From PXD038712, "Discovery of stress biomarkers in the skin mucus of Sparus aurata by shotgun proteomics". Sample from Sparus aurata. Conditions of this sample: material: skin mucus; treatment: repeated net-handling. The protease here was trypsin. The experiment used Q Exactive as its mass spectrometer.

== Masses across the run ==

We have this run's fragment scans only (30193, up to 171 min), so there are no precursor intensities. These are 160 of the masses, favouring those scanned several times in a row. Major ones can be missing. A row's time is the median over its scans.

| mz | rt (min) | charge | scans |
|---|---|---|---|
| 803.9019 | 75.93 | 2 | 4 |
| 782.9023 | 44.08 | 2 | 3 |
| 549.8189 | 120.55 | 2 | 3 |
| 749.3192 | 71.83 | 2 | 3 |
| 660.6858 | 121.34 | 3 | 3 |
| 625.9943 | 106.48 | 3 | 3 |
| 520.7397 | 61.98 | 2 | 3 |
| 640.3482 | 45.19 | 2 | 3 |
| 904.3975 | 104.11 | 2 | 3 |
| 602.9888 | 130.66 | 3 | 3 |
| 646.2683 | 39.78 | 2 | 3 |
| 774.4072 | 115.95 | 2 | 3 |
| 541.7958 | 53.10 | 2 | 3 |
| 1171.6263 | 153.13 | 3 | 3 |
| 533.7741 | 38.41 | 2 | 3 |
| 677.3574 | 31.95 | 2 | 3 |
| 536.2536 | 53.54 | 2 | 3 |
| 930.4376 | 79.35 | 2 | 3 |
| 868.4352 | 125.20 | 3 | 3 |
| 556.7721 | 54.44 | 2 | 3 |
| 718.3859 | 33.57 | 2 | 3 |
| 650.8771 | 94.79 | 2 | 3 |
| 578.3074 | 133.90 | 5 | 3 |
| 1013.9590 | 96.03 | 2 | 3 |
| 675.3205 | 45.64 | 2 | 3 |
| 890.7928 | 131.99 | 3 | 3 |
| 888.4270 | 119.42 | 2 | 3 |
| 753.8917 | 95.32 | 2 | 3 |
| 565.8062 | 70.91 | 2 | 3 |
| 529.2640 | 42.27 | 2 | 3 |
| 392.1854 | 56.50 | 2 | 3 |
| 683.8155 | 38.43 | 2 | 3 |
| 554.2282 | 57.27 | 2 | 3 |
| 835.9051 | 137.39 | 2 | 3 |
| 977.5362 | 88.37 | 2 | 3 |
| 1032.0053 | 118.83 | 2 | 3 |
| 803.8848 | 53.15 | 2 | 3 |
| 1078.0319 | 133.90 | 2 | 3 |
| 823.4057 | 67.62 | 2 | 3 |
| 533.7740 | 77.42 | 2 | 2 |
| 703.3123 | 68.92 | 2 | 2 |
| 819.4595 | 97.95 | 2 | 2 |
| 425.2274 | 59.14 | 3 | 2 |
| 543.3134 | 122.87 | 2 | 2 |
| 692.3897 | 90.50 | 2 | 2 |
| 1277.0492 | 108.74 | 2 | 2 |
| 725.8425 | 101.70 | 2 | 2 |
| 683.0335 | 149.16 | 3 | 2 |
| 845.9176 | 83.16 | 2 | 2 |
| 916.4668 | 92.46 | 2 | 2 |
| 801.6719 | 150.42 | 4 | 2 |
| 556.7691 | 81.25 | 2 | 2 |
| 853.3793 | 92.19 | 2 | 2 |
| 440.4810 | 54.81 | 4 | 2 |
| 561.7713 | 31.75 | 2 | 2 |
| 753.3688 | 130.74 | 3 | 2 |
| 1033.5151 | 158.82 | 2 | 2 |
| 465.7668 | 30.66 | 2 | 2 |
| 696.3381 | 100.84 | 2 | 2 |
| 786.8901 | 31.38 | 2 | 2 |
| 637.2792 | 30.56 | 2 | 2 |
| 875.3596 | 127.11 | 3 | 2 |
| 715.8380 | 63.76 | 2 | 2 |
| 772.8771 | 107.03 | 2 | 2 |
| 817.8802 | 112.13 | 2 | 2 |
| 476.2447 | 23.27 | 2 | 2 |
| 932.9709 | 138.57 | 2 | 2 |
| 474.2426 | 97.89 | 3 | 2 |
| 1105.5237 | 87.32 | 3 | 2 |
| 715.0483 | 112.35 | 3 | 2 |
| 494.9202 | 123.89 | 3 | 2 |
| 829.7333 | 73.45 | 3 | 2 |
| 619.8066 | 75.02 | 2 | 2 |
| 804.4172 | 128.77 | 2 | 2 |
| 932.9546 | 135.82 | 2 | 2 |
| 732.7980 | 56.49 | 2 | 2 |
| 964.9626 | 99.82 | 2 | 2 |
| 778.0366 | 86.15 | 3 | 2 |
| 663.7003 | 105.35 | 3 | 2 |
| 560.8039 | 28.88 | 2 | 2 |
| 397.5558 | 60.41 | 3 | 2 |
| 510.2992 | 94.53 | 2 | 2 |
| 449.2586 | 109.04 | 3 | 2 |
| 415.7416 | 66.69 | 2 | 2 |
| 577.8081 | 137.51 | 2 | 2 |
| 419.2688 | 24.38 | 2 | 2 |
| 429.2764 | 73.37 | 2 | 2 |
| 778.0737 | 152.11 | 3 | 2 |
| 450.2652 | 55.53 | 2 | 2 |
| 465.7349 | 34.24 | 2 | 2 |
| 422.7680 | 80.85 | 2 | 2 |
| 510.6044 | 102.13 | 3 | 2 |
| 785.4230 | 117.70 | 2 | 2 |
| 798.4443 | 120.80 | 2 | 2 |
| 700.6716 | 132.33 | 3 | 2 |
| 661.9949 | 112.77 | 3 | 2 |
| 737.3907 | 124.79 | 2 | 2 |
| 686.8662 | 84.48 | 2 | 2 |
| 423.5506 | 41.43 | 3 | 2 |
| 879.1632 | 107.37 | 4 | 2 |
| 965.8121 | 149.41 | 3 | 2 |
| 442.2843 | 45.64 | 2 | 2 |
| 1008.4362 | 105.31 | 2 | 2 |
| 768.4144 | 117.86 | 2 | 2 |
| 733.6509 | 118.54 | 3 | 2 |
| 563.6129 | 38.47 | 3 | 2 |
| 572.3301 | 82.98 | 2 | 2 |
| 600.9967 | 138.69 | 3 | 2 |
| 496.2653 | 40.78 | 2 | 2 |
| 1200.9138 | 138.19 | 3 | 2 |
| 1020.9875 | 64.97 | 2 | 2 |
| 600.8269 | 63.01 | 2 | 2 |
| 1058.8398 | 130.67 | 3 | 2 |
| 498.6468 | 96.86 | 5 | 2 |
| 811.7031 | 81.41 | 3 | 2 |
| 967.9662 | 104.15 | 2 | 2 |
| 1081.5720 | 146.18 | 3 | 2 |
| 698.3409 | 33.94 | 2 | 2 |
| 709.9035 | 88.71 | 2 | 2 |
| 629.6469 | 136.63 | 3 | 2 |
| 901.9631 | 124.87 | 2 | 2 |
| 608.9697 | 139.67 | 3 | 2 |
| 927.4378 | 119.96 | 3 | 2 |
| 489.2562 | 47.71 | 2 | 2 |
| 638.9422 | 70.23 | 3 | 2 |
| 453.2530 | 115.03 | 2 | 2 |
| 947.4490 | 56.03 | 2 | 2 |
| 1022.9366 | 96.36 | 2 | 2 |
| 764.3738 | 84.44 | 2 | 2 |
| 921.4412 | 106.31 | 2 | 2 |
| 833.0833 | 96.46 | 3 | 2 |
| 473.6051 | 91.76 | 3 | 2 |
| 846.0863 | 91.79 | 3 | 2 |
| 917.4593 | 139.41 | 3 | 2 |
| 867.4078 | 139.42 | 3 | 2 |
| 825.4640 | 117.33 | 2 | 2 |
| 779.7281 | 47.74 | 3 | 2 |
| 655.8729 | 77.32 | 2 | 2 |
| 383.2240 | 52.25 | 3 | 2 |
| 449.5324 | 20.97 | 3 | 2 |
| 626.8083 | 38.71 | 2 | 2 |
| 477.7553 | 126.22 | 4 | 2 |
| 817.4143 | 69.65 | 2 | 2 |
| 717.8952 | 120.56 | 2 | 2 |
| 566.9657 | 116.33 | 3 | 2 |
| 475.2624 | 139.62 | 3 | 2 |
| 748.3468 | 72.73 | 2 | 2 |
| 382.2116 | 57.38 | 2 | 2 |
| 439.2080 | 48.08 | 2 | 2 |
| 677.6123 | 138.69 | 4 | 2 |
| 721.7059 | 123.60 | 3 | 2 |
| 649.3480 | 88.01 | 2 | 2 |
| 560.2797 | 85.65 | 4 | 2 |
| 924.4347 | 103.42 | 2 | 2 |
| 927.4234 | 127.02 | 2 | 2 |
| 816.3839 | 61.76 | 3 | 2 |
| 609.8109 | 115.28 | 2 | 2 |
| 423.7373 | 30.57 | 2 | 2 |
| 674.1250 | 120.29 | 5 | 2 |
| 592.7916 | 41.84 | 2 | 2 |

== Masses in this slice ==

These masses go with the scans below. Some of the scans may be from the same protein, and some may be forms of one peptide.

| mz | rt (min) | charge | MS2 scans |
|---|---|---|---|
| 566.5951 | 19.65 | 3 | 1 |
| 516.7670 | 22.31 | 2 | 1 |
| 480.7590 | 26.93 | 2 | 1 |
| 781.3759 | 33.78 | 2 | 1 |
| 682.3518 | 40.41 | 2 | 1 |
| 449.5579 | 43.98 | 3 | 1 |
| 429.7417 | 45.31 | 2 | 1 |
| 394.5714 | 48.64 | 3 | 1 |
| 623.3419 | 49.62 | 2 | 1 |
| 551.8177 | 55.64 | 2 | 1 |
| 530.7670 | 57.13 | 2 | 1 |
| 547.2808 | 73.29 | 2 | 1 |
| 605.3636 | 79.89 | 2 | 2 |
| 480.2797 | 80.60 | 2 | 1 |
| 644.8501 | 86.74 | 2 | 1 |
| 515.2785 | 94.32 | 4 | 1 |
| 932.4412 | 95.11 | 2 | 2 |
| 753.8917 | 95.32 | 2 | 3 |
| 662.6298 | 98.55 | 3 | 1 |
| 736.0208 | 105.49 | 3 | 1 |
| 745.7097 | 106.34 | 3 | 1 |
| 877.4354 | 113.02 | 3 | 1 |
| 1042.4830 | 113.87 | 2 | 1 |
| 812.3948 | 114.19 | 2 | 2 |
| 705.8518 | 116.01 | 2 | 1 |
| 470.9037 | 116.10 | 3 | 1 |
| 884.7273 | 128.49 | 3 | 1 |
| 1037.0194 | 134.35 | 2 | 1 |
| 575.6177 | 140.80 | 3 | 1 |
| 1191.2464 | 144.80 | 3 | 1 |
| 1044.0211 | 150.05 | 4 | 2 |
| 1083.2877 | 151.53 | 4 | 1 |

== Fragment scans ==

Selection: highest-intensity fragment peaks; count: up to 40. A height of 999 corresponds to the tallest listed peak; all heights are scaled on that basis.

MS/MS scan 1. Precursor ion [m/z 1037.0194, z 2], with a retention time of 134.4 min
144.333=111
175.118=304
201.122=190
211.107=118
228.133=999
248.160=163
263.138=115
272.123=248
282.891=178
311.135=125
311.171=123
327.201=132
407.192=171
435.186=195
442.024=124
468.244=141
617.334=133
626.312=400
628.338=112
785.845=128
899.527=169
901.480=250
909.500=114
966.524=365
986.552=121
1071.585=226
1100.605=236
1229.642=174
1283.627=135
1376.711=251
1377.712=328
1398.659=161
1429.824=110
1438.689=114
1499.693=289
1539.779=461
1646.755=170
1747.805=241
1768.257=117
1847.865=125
Top hit: VGDYVYFENSSSNPLLIR [firm, 99%]
Protein: a variant or close relative of Metastasis associated 1 family, member 2 (MTA2, A0A671XI21)
Matched peaks: 175.12 = y1+ | 899.53 = y8+ | 986.55 = y9+ | 1100.61 = y10+ | 1229.64 = y11+ | 1376.71 = y12+ | 1539.78 = y13+ | 272.12 = b3+ | 435.19 = b4+ | 407.19 = a4+ | 1377.71 = y12+ M+1

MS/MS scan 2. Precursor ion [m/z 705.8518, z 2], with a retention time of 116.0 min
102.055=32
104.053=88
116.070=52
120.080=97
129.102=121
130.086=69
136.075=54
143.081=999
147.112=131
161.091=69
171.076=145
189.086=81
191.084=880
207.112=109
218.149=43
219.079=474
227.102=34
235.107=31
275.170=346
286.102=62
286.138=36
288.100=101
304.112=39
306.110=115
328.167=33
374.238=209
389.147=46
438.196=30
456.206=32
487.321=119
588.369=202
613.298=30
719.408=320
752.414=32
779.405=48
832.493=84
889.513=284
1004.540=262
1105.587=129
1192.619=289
Top hit: SMSTDGLMTLVGAK [firm, 99%]
Protein: Citrate synthase (CS, A0A0B4KJH3)
Matched peaks: 147.11 = y1+ | 218.15 = y2+ | 275.17 = y3+ | 374.24 = y4+ | 487.32 = y5+ | 588.37 = y6+ | 719.41 = y7+ | 832.49 = y8+ | 889.51 = y9+ | 1004.54 = y10+ | 1105.59 = y11+ | 1192.62 = y12+ | 219.08 = b2+ | 306.11 = b3+ | 129.10 = y1-H2O+ | 130.09 = y1-NH3+ | 288.10 = b3-H2O+ | 389.15 = b4-H2O+ | 191.08 = a2+ | 161.09 = internal ST-CO | 171.08 = internal ST-H2O | 189.09 = internal ST | 286.10 = internal STD-H2O | 286.14 = internal DGL | 304.11 = internal STD | 104.05 = imm(M)

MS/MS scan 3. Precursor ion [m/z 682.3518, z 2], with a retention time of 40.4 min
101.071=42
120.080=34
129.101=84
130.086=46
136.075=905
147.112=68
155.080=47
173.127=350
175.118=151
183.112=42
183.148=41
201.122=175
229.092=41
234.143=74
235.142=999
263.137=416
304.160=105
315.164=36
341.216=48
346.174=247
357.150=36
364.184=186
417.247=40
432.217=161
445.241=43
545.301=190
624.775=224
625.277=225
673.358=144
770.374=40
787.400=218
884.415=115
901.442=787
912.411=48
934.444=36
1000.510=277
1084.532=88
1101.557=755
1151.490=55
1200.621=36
Top hit: YVTVNNQLQER [firm, 99%]
Protein: Envoplakin-like (LOC115575925, A0A671U1Y1)
Matched peaks: 175.12 = y1+ | 304.16 = y2+ | 432.22 = y3+ | 545.30 = y4+ | 673.36 = y5+ | 787.40 = y6+ | 901.44 = y7+ | 1000.51 = y8+ | 1101.56 = y9+ | 1200.62 = y10+ | 263.14 = b2+ | 364.18 = b3+ | 770.37 = y6-NH3+ | 884.42 = y7-NH3+ | 1084.53 = y9-NH3+ | 346.17 = b3-H2O+ | 445.24 = b4-H2O+ | 235.14 = a2+ | 173.13 = internal VT-CO | 183.11 = internal VT-H2O | 201.12 = internal VT | 229.09 = internal NN | 315.16 = internal TVN | 357.15 = internal NNQ | 101.07 = imm(Q) | 136.08 = imm(Y)

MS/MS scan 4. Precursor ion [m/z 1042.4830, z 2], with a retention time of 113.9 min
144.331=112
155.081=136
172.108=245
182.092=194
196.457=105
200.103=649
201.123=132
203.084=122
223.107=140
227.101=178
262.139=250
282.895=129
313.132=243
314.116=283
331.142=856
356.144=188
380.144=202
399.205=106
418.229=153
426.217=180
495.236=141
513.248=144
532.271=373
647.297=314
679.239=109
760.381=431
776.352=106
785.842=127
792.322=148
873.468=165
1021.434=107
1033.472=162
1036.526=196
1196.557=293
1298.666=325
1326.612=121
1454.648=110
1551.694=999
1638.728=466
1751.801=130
Top hit: unknown

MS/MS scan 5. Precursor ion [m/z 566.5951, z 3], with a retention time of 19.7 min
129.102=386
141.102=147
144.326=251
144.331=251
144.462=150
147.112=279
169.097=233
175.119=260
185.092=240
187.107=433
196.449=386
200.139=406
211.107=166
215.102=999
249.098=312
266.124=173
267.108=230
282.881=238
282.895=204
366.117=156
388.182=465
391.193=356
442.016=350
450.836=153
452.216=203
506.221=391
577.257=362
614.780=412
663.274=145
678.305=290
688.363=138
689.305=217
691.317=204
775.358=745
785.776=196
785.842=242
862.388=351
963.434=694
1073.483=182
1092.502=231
Top hit: VDAPSHQTSPTADSER [firm, 99%]
Protein: Thyroid hormone receptor interactor 11 (TRIP11, A0A671X5V3)
Matched peaks: 175.12 = y1+ | 391.19 = y3+ | 506.22 = y4+ | 577.26 = y5+ | 678.31 = y6+ | 775.36 = y7+ | 388.18 = y7++ | 862.39 = y8+ | 963.43 = y9+ | 614.78 = y11++ | 215.10 = b2+ | 1073.48 = y10-H2O+ | 452.22 = b5-H2O+ | 689.31 = b14-NH3++ | 187.11 = a2+ | 141.10 = internal AP-CO | 169.10 = internal AP | 185.09 = internal PS | 266.12 = internal HQ

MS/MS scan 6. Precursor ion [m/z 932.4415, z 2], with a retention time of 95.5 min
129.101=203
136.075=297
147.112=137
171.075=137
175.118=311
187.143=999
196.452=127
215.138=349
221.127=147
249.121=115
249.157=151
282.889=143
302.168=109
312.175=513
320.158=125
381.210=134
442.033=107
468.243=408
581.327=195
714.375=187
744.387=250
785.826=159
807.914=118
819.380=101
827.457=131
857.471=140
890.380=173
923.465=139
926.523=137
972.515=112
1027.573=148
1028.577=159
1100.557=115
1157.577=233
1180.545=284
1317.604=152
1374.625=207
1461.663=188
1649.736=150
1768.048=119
Top hit: TISTSGC(cam)GENLYISSFK [firm, 99%]
Protein: a variant or close relative of Cysteine rich secretory protein 3 (CRISP3, A0A671VN15)
Matched peaks: 147.11 = y1+ | 381.21 = y3+ | 468.24 = y4+ | 581.33 = y5+ | 744.39 = y6+ | 857.47 = y7+ | 1100.56 = y9+ | 1157.58 = y10+ | 1317.60 = y11+ | 1374.63 = y12+ | 1461.66 = y13+ | 1649.74 = y15+ | 215.14 = b2+ | 302.17 = b3+ | 129.10 = y1-H2O+ | 187.14 = a2+ | 136.08 = imm(Y)

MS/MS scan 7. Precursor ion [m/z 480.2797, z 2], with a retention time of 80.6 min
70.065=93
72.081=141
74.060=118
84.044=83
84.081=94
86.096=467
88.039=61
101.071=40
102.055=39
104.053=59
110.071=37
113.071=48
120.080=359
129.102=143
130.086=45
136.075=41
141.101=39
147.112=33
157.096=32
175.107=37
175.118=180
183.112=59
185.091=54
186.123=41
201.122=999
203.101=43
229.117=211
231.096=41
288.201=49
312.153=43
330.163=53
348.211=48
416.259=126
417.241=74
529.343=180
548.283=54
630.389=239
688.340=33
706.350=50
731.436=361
Top hit: DLTTLQLR [firm, 99%]
Protein: Envoplakin-like (LOC115575925, A0A671U1Y1)
Matched peaks: 175.12 = y1+ | 288.20 = y2+ | 416.26 = y3+ | 529.34 = y4+ | 630.39 = y5+ | 731.44 = y6+ | 229.12 = b2+ | 330.16 = b3+ | 312.15 = b3-H2O+ | 88.04 = a1+ | 201.12 = a2+ | 175.11 = internal TT-CO | 185.09 = internal TT-H2O | 203.10 = internal TT | 74.06 = imm(T) | 84.04 = imm(Q-NH3) | 86.10 = imm(L/I) | 101.07 = imm(Q)

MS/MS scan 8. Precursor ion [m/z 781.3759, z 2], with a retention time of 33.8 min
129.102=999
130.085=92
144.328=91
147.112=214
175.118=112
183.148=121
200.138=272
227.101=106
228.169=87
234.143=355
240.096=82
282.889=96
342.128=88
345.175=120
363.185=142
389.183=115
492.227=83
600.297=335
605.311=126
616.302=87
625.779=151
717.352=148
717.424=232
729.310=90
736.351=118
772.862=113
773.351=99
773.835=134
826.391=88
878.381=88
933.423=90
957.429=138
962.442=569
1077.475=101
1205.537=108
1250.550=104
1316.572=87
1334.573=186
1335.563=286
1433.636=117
Top hit: KVEQDPEMLEESK [firm, 99%]
Protein: Envoplakin-like (LOC115575925, A0A671U1Y1)
Matched peaks: 147.11 = y1+ | 234.14 = y2+ | 363.19 = y3+ | 492.23 = y4+ | 605.31 = y5+ | 736.35 = y6+ | 962.44 = y8+ | 1077.48 = y9+ | 1205.54 = y10+ | 1334.57 = y11+ | 1433.64 = y12+ | 228.17 = b2+ | 600.30 = b5+ | 826.39 = b7+ | 957.43 = b8+ | 129.10 = y1-H2O+ | 130.09 = y1-NH3+ | 345.18 = y3-H2O+ | 1316.57 = y11-H2O+ | 772.86 = prec-NH3++ | 227.10 = internal PE | 342.13 = internal DPE | 729.31 = internal PEMLEE

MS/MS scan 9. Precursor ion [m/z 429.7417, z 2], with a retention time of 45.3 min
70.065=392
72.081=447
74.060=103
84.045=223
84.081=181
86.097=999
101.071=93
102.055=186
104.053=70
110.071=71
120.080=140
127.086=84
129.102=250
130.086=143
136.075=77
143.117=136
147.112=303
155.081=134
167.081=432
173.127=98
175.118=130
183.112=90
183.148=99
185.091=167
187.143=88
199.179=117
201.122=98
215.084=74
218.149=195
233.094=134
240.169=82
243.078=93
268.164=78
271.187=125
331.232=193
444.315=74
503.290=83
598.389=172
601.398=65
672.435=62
Top hit: EMGPILAK [firm, 99%]
Protein: Envoplakin-like (LOC115575925, A0A671U1Y1)
Matched peaks: 147.11 = y1+ | 218.15 = y2+ | 331.23 = y3+ | 444.32 = y4+ | 271.19 = y5++ | 598.39 = y6+ | 129.10 = y1-H2O+ | 130.09 = y1-NH3+ | 201.12 = y2-NH3+ | 243.08 = b2-H2O+ | 102.06 = a1+ | 233.09 = a2+ | 127.09 = internal GP-CO | 155.08 = internal GP | 268.16 = internal GPI | 70.07 = imm(P) | 84.05 = imm(E-H2O) | 84.08 = imm(K-NH3) | 86.10 = imm(L/I) | 104.05 = imm(M)

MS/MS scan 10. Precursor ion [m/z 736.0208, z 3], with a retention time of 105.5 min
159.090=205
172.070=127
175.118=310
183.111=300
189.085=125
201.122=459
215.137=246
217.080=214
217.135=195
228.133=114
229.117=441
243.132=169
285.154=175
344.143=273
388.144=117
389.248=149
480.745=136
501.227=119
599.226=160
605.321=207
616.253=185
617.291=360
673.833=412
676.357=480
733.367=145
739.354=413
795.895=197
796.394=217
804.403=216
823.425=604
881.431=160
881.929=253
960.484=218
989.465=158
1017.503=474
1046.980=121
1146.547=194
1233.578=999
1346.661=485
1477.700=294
Top hit: LDDTGNLMISEGHFASETIR [firm, 99%]
Protein: Spectrin alpha chain, non-erythrocytic 1 (SPTAN1, A0A671Y1M2)
Matched peaks: 175.12 = y1+ | 389.25 = y3+ | 605.32 = y5+ | 676.36 = y6+ | 823.43 = y7+ | 960.48 = y8+ | 480.75 = y8++ | 1017.50 = y9+ | 1146.55 = y10+ | 1233.58 = y11+ | 617.29 = y11++ | 1346.66 = y12+ | 673.83 = y12++ | 1477.70 = y13+ | 739.35 = y13++ | 795.90 = y14++ | 881.43 = y16++ | 989.47 = y18++ | 1046.98 = y19++ | 229.12 = b2+ | 344.14 = b3+ | 616.25 = b6+ | 599.23 = b6-NH3+ | 201.12 = a2+ | 172.07 = internal GN | 189.09 = internal DT-CO | 215.14 = internal TI | 217.08 = internal DT | 228.13 = internal NL | 285.15 = internal GNL | 388.14 = internal DTGN | 796.39 = y14++ M+1 | 881.93 = y16++ M+1

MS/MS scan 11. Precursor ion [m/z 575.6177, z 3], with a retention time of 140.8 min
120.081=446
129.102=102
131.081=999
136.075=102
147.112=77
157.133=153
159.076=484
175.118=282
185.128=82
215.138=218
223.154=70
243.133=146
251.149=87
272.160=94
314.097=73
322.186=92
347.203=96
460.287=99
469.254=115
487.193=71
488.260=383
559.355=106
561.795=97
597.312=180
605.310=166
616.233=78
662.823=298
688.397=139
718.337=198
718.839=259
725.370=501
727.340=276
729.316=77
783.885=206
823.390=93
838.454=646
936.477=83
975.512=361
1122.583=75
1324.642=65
Top hit: SALEDSFHLQQFFR [firm, 99%]
Protein: Spectrin alpha chain, non-erythrocytic 1 (SPTAN1, A0A671Y1M2)
Matched peaks: 175.12 = y1+ | 322.19 = y2+ | 469.25 = y3+ | 597.31 = y4+ | 725.37 = y5+ | 838.45 = y6+ | 975.51 = y7+ | 488.26 = y7++ | 1122.58 = y8+ | 561.80 = y8++ | 605.31 = y9++ | 1324.64 = y10+ | 662.82 = y10++ | 727.34 = y11++ | 783.89 = y12++ | 159.08 = b2+ | 272.16 = b3+ | 718.34 = y11-H2O++ | 131.08 = a2+ | 157.13 = internal AL-CO | 185.13 = internal AL | 215.14 = internal LE-CO | 223.15 = internal HL-CO | 243.13 = internal LE | 251.15 = internal HL | 487.19 = internal DSFH | 120.08 = imm(F) | 718.84 = y11-H2O++ M+1
Likely interfering peptide: GLGTHEDILVEVLATR/3 at m/z 574.98, with 347.20 = y3+ | 460.29 = y4+ | 559.36 = y5+ | 688.40 = y6+ | 823.39 = b8+ | 936.48 = b9+

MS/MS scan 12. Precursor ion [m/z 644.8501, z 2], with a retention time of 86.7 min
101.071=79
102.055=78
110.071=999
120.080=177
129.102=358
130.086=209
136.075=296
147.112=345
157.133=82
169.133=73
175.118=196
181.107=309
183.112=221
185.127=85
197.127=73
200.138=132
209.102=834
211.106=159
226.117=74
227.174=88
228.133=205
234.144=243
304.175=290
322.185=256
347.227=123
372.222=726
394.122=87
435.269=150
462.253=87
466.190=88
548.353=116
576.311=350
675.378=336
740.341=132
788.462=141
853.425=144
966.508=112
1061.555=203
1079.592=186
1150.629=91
Top hit: unidentified

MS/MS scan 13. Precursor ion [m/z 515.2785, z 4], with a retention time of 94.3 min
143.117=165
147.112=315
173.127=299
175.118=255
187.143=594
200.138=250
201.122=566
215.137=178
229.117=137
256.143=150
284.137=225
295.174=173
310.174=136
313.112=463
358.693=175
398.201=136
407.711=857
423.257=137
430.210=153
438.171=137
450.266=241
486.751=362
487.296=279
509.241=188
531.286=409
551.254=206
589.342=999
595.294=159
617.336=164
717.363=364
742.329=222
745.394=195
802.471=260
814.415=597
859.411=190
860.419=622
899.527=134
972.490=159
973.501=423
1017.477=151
Top hit: LSVHHAAAQGLIDQGHLYK [firm, 99%]
Protein: Envoplakin-like (LOC115575925, A0A671U1Y1)
Matched peaks: 147.11 = y1+ | 310.17 = y2+ | 423.26 = y3+ | 617.34 = y5+ | 745.39 = y6+ | 860.42 = y7+ | 973.50 = y8+ | 201.12 = b2+ | 358.69 = b7++ | 972.49 = b10+ | 486.75 = b10++ | 173.13 = a2+ | 438.17 = internal DQGH

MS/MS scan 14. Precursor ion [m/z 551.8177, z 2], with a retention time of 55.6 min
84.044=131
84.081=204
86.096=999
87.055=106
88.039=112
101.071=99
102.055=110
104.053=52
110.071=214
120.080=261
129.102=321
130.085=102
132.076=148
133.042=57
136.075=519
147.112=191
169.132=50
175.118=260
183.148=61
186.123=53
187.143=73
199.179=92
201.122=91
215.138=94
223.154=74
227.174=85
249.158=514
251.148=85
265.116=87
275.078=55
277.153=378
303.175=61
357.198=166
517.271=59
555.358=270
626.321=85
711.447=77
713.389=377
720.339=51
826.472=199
Top hit: LYLPVQNQK [firm, 99%]
Protein: Cilia and flagella associated protein 20 (CFAP20, A0A671W4C3)
Matched peaks: 147.11 = y1+ | 517.27 = y4+ | 713.39 = y6+ | 357.20 = y6++ | 826.47 = y7+ | 277.15 = b2+ | 129.10 = y1-H2O+ | 130.09 = y1-NH3+ | 249.16 = a2+ | 84.04 = imm(Q-NH3) | 84.08 = imm(K-NH3) | 86.10 = imm(L/I) | 87.06 = imm(N) | 101.07 = imm(Q) | 136.08 = imm(Y)

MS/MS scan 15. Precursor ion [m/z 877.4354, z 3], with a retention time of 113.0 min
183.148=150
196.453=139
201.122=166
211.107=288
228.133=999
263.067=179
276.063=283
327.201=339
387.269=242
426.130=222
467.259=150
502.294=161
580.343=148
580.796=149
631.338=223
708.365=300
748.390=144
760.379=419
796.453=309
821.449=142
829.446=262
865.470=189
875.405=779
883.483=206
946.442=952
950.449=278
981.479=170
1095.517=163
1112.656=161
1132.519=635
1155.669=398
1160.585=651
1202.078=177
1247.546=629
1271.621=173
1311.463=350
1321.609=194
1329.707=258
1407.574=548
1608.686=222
Top hit: VQPTKPTTAVSLC(cam)DWADEEDIVR [good, 90%]
Protein: Envoplakin-like (LOC115575925, A0A671U1Y1)
Matched peaks: 387.27 = y3+ | 502.29 = y4+ | 631.34 = y5+ | 760.38 = y6+ | 875.41 = y7+ | 946.44 = y8+ | 1132.52 = y9+ | 1247.55 = y10+ | 1407.57 = y11+ | 1202.08 = y21++ | 228.13 = b2+ | 211.11 = b2-NH3+ | 201.12 = internal SL | 276.06 = internal C(cam)D | 327.20 = internal PTK

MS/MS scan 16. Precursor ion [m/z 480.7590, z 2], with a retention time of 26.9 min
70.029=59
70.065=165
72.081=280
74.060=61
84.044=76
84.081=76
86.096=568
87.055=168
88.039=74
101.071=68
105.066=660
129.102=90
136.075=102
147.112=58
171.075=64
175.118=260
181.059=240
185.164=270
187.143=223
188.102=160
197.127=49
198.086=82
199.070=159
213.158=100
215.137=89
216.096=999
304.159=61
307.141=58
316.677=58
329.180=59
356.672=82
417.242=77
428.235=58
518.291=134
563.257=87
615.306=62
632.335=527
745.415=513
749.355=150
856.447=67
Top hit: SQINTLER [firm, 99%]
Protein: Envoplakin-like (LOC115575925, A0A671U1Y1)
Matched peaks: 175.12 = y1+ | 304.16 = y2+ | 417.24 = y3+ | 518.29 = y4+ | 632.34 = y5+ | 745.42 = y6+ | 216.10 = b2+ | 329.18 = b3+ | 615.31 = y5-NH3+ | 856.45 = y7-NH3+ | 428.24 = y7-H2O++ | 198.09 = b2-H2O+ | 199.07 = b2-NH3+ | 188.10 = a2+ | 187.14 = internal TL-CO | 197.13 = internal TL-H2O | 215.14 = internal TL | 74.06 = imm(T) | 84.04 = imm(E-H2O) | 86.10 = imm(L/I) | 87.06 = imm(N) | 101.07 = imm(Q)

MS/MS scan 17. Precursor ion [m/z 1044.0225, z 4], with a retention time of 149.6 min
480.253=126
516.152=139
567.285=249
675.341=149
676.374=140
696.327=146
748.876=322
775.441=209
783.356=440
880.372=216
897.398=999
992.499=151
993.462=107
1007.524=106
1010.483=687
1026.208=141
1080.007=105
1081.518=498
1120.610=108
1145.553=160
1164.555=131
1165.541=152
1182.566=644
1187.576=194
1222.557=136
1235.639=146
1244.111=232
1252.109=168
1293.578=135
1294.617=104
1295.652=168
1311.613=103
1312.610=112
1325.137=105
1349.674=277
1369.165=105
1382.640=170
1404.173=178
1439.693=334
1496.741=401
Top hit: AALPSHVVTMLDNFPTNLHPMSQFSAAITALNSESSFAR [firm, 99%]
Protein: Citrate synthase (CS, A0A0B4KJH3)
Matched peaks: 480.25 = y4+ | 567.29 = y5+ | 696.33 = y6+ | 783.36 = y7+ | 897.40 = y8+ | 1010.48 = y9+ | 1081.52 = y10+ | 1182.57 = y11+ | 1295.65 = y12+ | 676.37 = b7+ | 775.44 = b8+ | 1007.52 = b10+ | 1120.61 = b11+ | 1235.64 = b12+ | 1349.67 = b13+ | 675.34 = b13++ | 1496.74 = b14+ | 748.88 = b14++ | 1187.58 = b22++ | 1325.14 = b24++ | 1404.17 = b26++ | 1439.69 = b27++ | 880.37 = y8-NH3+ | 993.46 = y9-NH3+ | 1164.56 = y11-H2O+ | 1165.54 = y11-NH3+

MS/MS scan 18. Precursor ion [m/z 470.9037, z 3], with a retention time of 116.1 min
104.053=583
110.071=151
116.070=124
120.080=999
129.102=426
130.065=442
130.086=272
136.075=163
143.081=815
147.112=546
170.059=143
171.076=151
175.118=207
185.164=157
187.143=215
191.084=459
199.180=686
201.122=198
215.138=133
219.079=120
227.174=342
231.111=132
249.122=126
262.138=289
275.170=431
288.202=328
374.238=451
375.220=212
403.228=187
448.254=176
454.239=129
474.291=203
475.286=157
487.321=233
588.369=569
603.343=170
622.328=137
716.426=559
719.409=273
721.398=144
Same neutral mass as scan 2, at another charge and at about the same time. The peaks in common include scan 2's b2+, y1+, y3+, y4+, y5+, y6+ and y7+.
Top hit: SMSTDGLMTLVGAK [firm, 99%]
Protein: Citrate synthase (CS, A0A0B4KJH3)
Matched peaks: 147.11 = y1+ | 275.17 = y3+ | 374.24 = y4+ | 487.32 = y5+ | 588.37 = y6+ | 719.41 = y7+ | 219.08 = b2+ | 129.10 = y1-H2O+ | 130.09 = y1-NH3+ | 201.12 = y2-NH3+ | 191.08 = a2+ | 104.05 = imm(M)

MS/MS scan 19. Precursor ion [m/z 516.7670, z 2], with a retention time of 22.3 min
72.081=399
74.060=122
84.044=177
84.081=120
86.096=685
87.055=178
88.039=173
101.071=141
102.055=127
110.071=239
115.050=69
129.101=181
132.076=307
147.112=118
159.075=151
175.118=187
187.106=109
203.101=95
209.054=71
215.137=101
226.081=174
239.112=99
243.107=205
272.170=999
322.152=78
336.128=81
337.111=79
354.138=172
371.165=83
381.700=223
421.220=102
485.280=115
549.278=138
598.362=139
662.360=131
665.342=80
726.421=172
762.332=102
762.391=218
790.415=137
Top hit: NQQLQVM(ox)R [firm, 99%]
Protein: Envoplakin-like (LOC115575925, A0A671U1Y1)
Matched peaks: 175.12 = y1+ | 322.15 = y2+ | 421.22 = y3+ | 549.28 = y4+ | 662.36 = y5+ | 790.42 = y6+ | 243.11 = b2+ | 371.17 = b3+ | 485.28 = y4-CH4SO+ | 598.36 = y5-CH4SO+ | 726.42 = y6-CH4SO+ | 226.08 = b2-NH3+ | 354.14 = b3-NH3+ | 87.06 = a1+ | 72.08 = imm(V) | 84.04 = imm(Q-NH3) | 86.10 = imm(L/I) | 101.07 = imm(Q)

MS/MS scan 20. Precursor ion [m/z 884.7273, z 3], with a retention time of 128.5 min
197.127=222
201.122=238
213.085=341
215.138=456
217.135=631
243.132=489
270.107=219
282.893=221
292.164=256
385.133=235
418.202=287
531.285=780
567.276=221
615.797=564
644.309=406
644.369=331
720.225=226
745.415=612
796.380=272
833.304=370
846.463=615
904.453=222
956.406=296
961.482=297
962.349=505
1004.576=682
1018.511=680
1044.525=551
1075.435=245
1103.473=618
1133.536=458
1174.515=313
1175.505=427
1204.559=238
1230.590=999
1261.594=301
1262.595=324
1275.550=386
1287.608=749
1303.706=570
Top hit: LEC(cam)DWEEITSTGPDGDTTILQDR as its M+1 isotope [firm, 99%]
Protein: Envoplakin-like (LOC115575925, A0A671U1Y1)
Matched peaks: 418.20 = y3+ | 531.29 = y4+ | 644.37 = y5+ | 745.42 = y6+ | 846.46 = y7+ | 961.48 = y8+ | 1018.51 = y9+ | 1133.54 = y10+ | 567.28 = y10++ | 1230.59 = y11+ | 615.80 = y11++ | 1287.61 = y12+ | 644.31 = y12++ | 243.13 = b2+ | 833.30 = b6+ | 962.35 = b7+ | 1075.44 = b8+ | 215.14 = a2+ | 213.09 = internal PD | 270.11 = internal GPD | 385.13 = internal PDGD

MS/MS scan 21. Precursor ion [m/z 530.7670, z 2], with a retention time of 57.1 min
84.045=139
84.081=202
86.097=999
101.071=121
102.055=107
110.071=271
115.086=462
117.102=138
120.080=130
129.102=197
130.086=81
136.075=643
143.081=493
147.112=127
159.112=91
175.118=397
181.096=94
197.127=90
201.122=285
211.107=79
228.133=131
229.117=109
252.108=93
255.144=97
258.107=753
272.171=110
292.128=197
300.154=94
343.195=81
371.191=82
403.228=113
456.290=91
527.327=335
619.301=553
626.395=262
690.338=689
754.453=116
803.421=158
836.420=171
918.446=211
Top hit: AADLASELDR [firm, 99%]
Protein: a variant or close relative of Envoplakin-like (LOC115575925, A0A671U1Y1)
Matched peaks: 175.12 = y1+ | 403.23 = y3+ | 619.30 = y5+ | 690.34 = y6+ | 803.42 = y7+ | 918.45 = y8+ | 143.08 = b2+ | 258.11 = b3+ | 371.19 = b4+ | 115.09 = a2+ | 343.20 = a4+ | 201.12 = internal DL-CO | 229.12 = internal DL | 300.15 = internal ADL | 84.05 = imm(E-H2O) | 86.10 = imm(L/I) | 102.06 = imm(E)
Likely interfering peptide: AAYQVAALPR/2 at m/z 530.30, with 272.17 = y2+ | 456.29 = y4+ | 527.33 = y5+ | 626.40 = y6+ | 754.45 = y7+

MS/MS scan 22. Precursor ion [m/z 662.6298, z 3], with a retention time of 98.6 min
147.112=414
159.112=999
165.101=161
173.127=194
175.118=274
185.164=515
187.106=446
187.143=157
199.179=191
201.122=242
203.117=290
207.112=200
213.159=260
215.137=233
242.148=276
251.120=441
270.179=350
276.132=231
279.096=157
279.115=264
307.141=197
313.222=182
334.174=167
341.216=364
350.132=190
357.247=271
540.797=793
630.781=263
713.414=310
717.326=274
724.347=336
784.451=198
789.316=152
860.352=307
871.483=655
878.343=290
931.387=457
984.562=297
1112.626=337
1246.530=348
Top hit: SVFMFQSDIAAEESHC(cam)K [firm, 99%]
Protein: Envoplakin-like (LOC115575925, A0A671U1Y1)
Matched peaks: 147.11 = y1+ | 307.14 = y2+ | 789.32 = y6+ | 860.35 = y7+ | 931.39 = y8+ | 1246.53 = y11+ | 187.11 = b2+ | 334.17 = b3+ | 159.11 = a2+

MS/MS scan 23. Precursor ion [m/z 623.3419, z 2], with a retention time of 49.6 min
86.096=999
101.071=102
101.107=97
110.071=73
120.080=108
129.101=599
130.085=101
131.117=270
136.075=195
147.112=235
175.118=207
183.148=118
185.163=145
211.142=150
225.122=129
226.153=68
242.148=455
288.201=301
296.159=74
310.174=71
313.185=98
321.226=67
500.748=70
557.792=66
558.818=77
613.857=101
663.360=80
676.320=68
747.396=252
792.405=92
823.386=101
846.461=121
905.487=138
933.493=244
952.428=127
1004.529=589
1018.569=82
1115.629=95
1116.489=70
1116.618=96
Top hit: LQASVTELQTR [firm, 99%]
Protein: Thyroid hormone receptor interactor 11 (TRIP11, A0A671X5V3)
Matched peaks: 175.12 = y1+ | 747.40 = y6+ | 846.46 = y7+ | 933.49 = y8+ | 1004.53 = y9+ | 242.15 = b2+ | 313.19 = b3+ | 557.79 = y10-H2O++ | 225.12 = b2-NH3+ | 296.16 = b3-NH3+ | 86.10 = imm(L/I) | 101.07 = imm(Q)

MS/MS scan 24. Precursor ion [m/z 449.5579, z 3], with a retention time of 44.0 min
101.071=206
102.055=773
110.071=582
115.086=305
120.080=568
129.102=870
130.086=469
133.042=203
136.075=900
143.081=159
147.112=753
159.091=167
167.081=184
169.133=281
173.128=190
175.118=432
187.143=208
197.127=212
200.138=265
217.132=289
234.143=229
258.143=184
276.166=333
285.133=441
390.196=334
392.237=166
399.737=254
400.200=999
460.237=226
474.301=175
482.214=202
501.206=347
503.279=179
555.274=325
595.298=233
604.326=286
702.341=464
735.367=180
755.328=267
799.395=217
Top hit: FHSEIETLNEK [firm, 99%]
Protein: Envoplakin-like (LOC115575925, A0A671U1Y1)
Matched peaks: 147.11 = y1+ | 390.20 = y3+ | 503.28 = y4+ | 604.33 = y5+ | 285.13 = b2+ | 501.21 = b4+ | 129.10 = y1-H2O+ | 130.09 = y1-NH3+ | 258.14 = y2-H2O+ | 102.06 = imm(E) | 110.07 = imm(H) | 120.08 = imm(F)

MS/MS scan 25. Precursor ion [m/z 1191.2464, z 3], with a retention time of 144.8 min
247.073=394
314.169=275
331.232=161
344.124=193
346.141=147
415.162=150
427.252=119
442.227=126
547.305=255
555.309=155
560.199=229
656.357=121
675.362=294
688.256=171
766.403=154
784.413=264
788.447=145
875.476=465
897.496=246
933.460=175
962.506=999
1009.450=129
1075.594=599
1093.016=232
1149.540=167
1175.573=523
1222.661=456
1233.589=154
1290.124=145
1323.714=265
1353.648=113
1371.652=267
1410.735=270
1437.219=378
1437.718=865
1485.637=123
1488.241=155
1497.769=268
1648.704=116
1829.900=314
Top hit: IAELQTQLTEDEPM(ox)DTDQSSTFLSSIQSEIAK [fair, 80%]; IAELQTQLTEDEP(ox)MDTDQSSTFLSSIQSEIAK [speculative, 10%]
These differ only in where the modification sits.
Protein: Ubiquitin carboxyl-terminal hydrolase (UCHL5, A0A671VQX5)
Matched peaks, taking the likeliest candidate: 331.23 = y3+ | 547.31 = y5+ | 675.36 = y6+ | 788.45 = y7+ | 875.48 = y8+ | 962.51 = y9+ | 1075.59 = y10+ | 1222.66 = y11+ | 1323.71 = y12+ | 1410.74 = y13+ | 1497.77 = y14+ | 314.17 = b3+ | 427.25 = b4+ | 555.31 = b5+ | 656.36 = b6+ | 784.41 = b7+ | 897.50 = b8+ | 1371.65 = b12+ | 766.40 = b7-H2O+ | 1353.65 = b12-H2O+ | 442.23 = internal AELQ

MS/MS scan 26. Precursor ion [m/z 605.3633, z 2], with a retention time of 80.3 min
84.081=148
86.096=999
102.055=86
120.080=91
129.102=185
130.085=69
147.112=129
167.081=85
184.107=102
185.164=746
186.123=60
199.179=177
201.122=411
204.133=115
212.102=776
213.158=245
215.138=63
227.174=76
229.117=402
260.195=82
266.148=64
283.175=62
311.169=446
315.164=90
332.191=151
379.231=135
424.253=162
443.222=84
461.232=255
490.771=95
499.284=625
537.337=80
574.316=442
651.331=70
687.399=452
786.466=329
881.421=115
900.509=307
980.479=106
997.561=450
Top hit: IVPNVLLEQGK [firm, 99%]
Protein: Citrate synthase (CS, A0A0B4KJH3)
Matched peaks: 147.11 = y1+ | 204.13 = y2+ | 332.19 = y3+ | 461.23 = y4+ | 574.32 = y5+ | 687.40 = y6+ | 786.47 = y7+ | 900.51 = y8+ | 997.56 = y9+ | 499.28 = y9++ | 213.16 = b2+ | 424.25 = b4+ | 129.10 = y1-H2O+ | 130.09 = y1-NH3+ | 186.12 = y2-H2O+ | 315.16 = y3-NH3+ | 443.22 = y4-H2O+ | 490.77 = y9-NH3++ | 185.16 = a2+ | 184.11 = internal PN-CO | 199.18 = internal LL-CO | 212.10 = internal PN | 227.17 = internal LL | 311.17 = internal VPN | 537.34 = internal PNVLL | 84.08 = imm(K-NH3) | 86.10 = imm(L/I) | 102.06 = imm(E)

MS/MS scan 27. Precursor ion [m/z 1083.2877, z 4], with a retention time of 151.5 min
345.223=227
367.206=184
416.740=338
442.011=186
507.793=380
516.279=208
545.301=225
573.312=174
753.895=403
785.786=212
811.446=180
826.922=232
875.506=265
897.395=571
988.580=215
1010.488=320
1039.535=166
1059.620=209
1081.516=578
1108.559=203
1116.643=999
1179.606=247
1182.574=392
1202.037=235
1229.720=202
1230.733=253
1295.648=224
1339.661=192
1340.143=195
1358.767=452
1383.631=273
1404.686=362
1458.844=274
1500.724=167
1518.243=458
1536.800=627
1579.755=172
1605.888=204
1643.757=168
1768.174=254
Top hit: RAALPSHVVTMLDNFPTN(deam)LHPMSQFSAAITALNSESSFAR [speculative, 25%]; RAALPSHVVTMLDN(deam)FPTNLHPMSQFSAAITALNSESSFAR [speculative, 20%]
These differ only in where the modification sits.
Protein: Citrate synthase (CS, A0A0B4KJH3), if the peptide is right
Matched peaks, taking the likeliest candidate: 897.40 = y8+ | 1010.49 = y9+ | 1081.52 = y10+ | 1182.57 = y11+ | 1295.65 = y12+ | 1339.66 = y25++ | 367.21 = b7++ | 416.74 = b8++ | 826.92 = b15++ | 1108.56 = b20++ | 1518.24 = b28++ | 1404.69 = y26-NH3++ | 507.79 = b10-H2O++ | 573.31 = b11-H2O++

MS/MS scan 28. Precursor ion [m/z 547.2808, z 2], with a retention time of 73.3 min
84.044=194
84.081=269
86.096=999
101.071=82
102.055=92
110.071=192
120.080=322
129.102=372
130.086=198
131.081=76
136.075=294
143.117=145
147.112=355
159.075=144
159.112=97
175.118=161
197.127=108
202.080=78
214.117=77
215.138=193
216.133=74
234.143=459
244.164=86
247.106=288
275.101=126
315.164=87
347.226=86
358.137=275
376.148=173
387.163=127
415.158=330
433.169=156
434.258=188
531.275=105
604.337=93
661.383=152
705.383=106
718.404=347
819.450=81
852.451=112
Top hit: (pyro)-QYTGINSISK [firm, 99%]
Protein: Uncharacterized protein (LOC115576991, A0A671WX96)
Matched peaks: 147.11 = y1+ | 234.14 = y2+ | 347.23 = y3+ | 434.26 = y4+ | 661.38 = y6+ | 718.40 = y7+ | 819.45 = y8+ | 275.10 = b2+ | 376.15 = b3+ | 433.17 = b4+ | 129.10 = y1-H2O+ | 130.09 = y1-NH3+ | 216.13 = y2-H2O+ | 531.28 = y5-NH3+ | 358.14 = b3-H2O+ | 415.16 = b4-H2O+ | 84.04 = a1+ | 247.11 = a2+ | 131.08 = internal TG-CO | 159.08 = internal TG | 202.08 = internal NS | 315.16 = internal INS | 84.08 = imm(K-NH3) | 86.10 = imm(L/I) | 101.07 = imm(Q) | 136.08 = imm(Y)

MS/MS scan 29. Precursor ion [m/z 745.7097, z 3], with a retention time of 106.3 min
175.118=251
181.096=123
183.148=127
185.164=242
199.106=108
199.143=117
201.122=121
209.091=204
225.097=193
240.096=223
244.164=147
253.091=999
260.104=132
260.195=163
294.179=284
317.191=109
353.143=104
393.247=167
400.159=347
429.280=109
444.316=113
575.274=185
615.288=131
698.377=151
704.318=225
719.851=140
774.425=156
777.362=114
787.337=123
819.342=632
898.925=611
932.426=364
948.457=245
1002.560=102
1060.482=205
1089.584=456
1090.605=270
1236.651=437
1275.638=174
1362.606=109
Top hit: EPIVGSVDYGKDEDSAEALLK [good, 90%]
Protein: Spectrin alpha chain, non-erythrocytic 1 (SPTAN1, A0A671Y1M2)
Matched peaks: 260.20 = y2+ | 444.32 = y4+ | 1275.64 = y12+ | 719.85 = y13++ | 777.36 = y14++ | 898.93 = y17++ | 948.46 = y18++ | 209.09 = b2-H2O+ | 199.11 = a2+
Likely interfering peptide: M(ox)QQNIGDLEQQLDEEEAAR/3 at m/z 745.01, with 175.12 = y1+ | 317.19 = y3+ | 575.27 = y5+ | 704.32 = y6+ | 819.34 = y7+ | 932.43 = y8+ | 1060.48 = y9+

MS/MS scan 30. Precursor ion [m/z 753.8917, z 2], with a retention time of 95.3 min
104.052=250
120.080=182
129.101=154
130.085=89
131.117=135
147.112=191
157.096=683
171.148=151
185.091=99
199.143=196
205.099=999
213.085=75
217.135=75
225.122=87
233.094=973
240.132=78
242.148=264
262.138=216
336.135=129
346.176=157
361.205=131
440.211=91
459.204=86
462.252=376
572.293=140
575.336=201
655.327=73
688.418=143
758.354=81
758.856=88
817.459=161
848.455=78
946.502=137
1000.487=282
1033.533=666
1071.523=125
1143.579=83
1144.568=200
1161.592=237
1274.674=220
Top hit: TMLQSEELLTVDK [firm, 99%]
Protein: a variant or close relative of Envoplakin-like (LOC115575925, A0A671U1Y1)
Matched peaks: 147.11 = y1+ | 262.14 = y2+ | 361.21 = y3+ | 462.25 = y4+ | 575.34 = y5+ | 688.42 = y6+ | 817.46 = y7+ | 946.50 = y8+ | 1033.53 = y9+ | 1161.59 = y10+ | 1274.67 = y11+ | 233.09 = b2+ | 346.18 = b3+ | 129.10 = y1-H2O+ | 130.09 = y1-NH3+ | 1143.58 = y10-H2O+ | 1144.57 = y10-NH3+ | 572.29 = y10-H2O++ | 205.10 = a2+ | 242.15 = internal LQ | 459.20 = internal SEEL | 104.05 = imm(M)

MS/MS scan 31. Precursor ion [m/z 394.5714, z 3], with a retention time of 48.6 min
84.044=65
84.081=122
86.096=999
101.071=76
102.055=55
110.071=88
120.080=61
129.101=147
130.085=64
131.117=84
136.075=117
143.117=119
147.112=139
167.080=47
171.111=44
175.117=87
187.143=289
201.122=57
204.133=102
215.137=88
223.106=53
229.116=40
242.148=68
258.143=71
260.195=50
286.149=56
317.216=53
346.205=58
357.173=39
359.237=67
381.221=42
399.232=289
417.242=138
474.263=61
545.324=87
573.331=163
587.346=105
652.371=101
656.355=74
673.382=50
Top hit: ERLPVGLAAQK [firm, 99%]
Protein: Envoplakin-like (LOC115575925, A0A671U1Y1)
Matched peaks: 147.11 = y1+ | 346.21 = y3+ | 417.24 = y4+ | 587.35 = y6+ | 286.15 = b2+ | 399.23 = b3+ | 652.37 = b6+ | 129.10 = y1-H2O+ | 130.09 = y1-NH3+ | 258.14 = y2-NH3+ | 381.22 = b3-H2O+ | 102.06 = a1+ | 143.12 = internal GL-CO | 171.11 = internal GL | 242.15 = internal GLA | 84.04 = imm(E-H2O) | 84.08 = imm(K-NH3) | 86.10 = imm(L/I) | 101.07 = imm(Q)

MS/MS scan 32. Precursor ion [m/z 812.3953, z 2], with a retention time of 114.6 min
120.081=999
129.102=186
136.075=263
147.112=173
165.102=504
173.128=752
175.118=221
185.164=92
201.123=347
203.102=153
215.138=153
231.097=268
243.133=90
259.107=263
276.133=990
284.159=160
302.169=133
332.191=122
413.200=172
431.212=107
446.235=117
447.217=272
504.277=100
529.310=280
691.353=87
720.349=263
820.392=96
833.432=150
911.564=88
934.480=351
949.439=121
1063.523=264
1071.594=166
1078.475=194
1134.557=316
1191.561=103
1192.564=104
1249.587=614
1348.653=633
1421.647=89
Top hit: FQVDAETLSESLER [firm, 99%]
Protein: Envoplakin-like (LOC115575925, A0A671U1Y1)
Matched peaks: 175.12 = y1+ | 504.28 = y4+ | 720.35 = y6+ | 833.43 = y7+ | 934.48 = y8+ | 1063.52 = y9+ | 1134.56 = y10+ | 1249.59 = y11+ | 1348.65 = y12+ | 276.13 = b2+ | 259.11 = b2-NH3+ | 173.13 = internal LS-CO | 201.12 = internal LS | 203.10 = internal ET-CO | 215.14 = internal TL | 231.10 = internal ET | 243.13 = internal LE | 284.16 = internal TLS-H2O | 302.17 = internal TLS | 431.21 = internal ETLS | 120.08 = imm(F)

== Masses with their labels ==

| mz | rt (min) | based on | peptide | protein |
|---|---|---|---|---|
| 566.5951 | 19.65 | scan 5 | VDAPSHQTSPTADSER | TRIP11 |
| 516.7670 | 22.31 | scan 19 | NQQLQVM(ox)R | Envoplakin-like (A0A671U1Y1) |
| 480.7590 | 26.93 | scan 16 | SQINTLER | Envoplakin-like (A0A671U1Y1) |
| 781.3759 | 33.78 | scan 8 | KVEQDPEMLEESK | Envoplakin-like (A0A671U1Y1) |
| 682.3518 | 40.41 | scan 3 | YVTVNNQLQER | Envoplakin-like (A0A671U1Y1) |
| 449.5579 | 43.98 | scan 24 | FHSEIETLNEK | Envoplakin-like (A0A671U1Y1) |
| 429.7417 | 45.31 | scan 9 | EMGPILAK | Envoplakin-like (A0A671U1Y1) |
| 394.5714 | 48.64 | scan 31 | ERLPVGLAAQK | Envoplakin-like (A0A671U1Y1) |
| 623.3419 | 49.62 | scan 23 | LQASVTELQTR | TRIP11 |
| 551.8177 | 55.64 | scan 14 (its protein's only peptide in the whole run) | LYLPVQNQK | CFAP20 (rests on one peptide) |
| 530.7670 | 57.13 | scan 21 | AADLASELDR | a variant or close relative of Envoplakin-like (A0A671U1Y1) |
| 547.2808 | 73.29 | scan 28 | (pyro)-QYTGINSISK | Uncharacterized protein (A0A671WX96) |
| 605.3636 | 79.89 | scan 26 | IVPNVLLEQGK | Citrate synthase (A0A0B4KJH3) |
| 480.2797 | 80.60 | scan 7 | DLTTLQLR | Envoplakin-like (A0A671U1Y1) |
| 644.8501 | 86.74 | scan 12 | unknown | - |
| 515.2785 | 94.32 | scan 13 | LSVHHAAAQGLIDQGHLYK | Envoplakin-like (A0A671U1Y1) |
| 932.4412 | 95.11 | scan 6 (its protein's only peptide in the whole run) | TISTSGC(cam)GENLYISSFK | a variant or close relative of CRISP3 (rests on one peptide) |
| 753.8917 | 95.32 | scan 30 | TMLQSEELLTVDK | a variant or close relative of Envoplakin-like (A0A671U1Y1) |
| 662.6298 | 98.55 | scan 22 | SVFMFQSDIAAEESHC(cam)K | Envoplakin-like (A0A671U1Y1) |
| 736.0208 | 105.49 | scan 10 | LDDTGNLMISEGHFASETIR | SPTAN1 |
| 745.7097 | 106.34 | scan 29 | EPIVGSVDYGKDEDSAEALLK | SPTAN1 |
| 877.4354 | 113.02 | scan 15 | VQPTKPTTAVSLC(cam)DWADEEDIVR | Envoplakin-like (A0A671U1Y1) |
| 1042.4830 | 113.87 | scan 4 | unknown | - |
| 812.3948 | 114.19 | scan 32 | FQVDAETLSESLER | Envoplakin-like (A0A671U1Y1) |
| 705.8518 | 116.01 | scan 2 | SMSTDGLMTLVGAK | Citrate synthase (A0A0B4KJH3) |
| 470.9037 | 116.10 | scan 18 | SMSTDGLMTLVGAK | Citrate synthase (A0A0B4KJH3) |
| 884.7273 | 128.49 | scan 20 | LEC(cam)DWEEITSTGPDGDTTILQDR as its M+1 isotope | Envoplakin-like (A0A671U1Y1) |
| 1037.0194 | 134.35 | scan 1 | VGDYVYFENSSSNPLLIR | a variant or close relative of MTA2 |
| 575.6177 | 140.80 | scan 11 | SALEDSFHLQQFFR | SPTAN1 |
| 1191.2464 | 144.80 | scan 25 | IAELQTQLTEDEPM(ox)DTDQSSTFLSSIQSEIAK (site uncertain) | UCHL5 |
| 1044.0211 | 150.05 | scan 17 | AALPSHVVTMLDNFPTNLHPMSQFSAAITALNSESSFAR | Citrate synthase (A0A0B4KJH3) |
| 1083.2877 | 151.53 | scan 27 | RAALPSHVVTMLDNFPTN(deam)LHPMSQFSAAITALNSESSFAR (only a guess) | Citrate synthase (A0A0B4KJH3), if the peptide is right |

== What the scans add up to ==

- Scans 2, 17, 18 and 26: 3 peptides of Citrate synthase (CS, A0A0B4KJH3). These scans cover residues 148-186, 386-396 and 454-467 of its 469 residues. Scan 27 may belong here too.
- Scans 3, 7, 8, 9, 13, 15, 16, 19, 20, 21, 22, 24, 30, 31 and 32: 15 peptides of Envoplakin-like (LOC115575925, A0A671U1Y1) or of its close relatives.
- Scans 5 and 23: 2 peptides of Thyroid hormone receptor interactor 11 (TRIP11, A0A671X5V3). These scans cover residues 360-370 and 1321-1336 of its 1967 residues.
- Scans 10, 11 and 29: 3 peptides of Spectrin alpha chain, non-erythrocytic 1 (SPTAN1, A0A671Y1M2). These scans cover residues 102-121, 567-580 and 910-930 of its 2481 residues.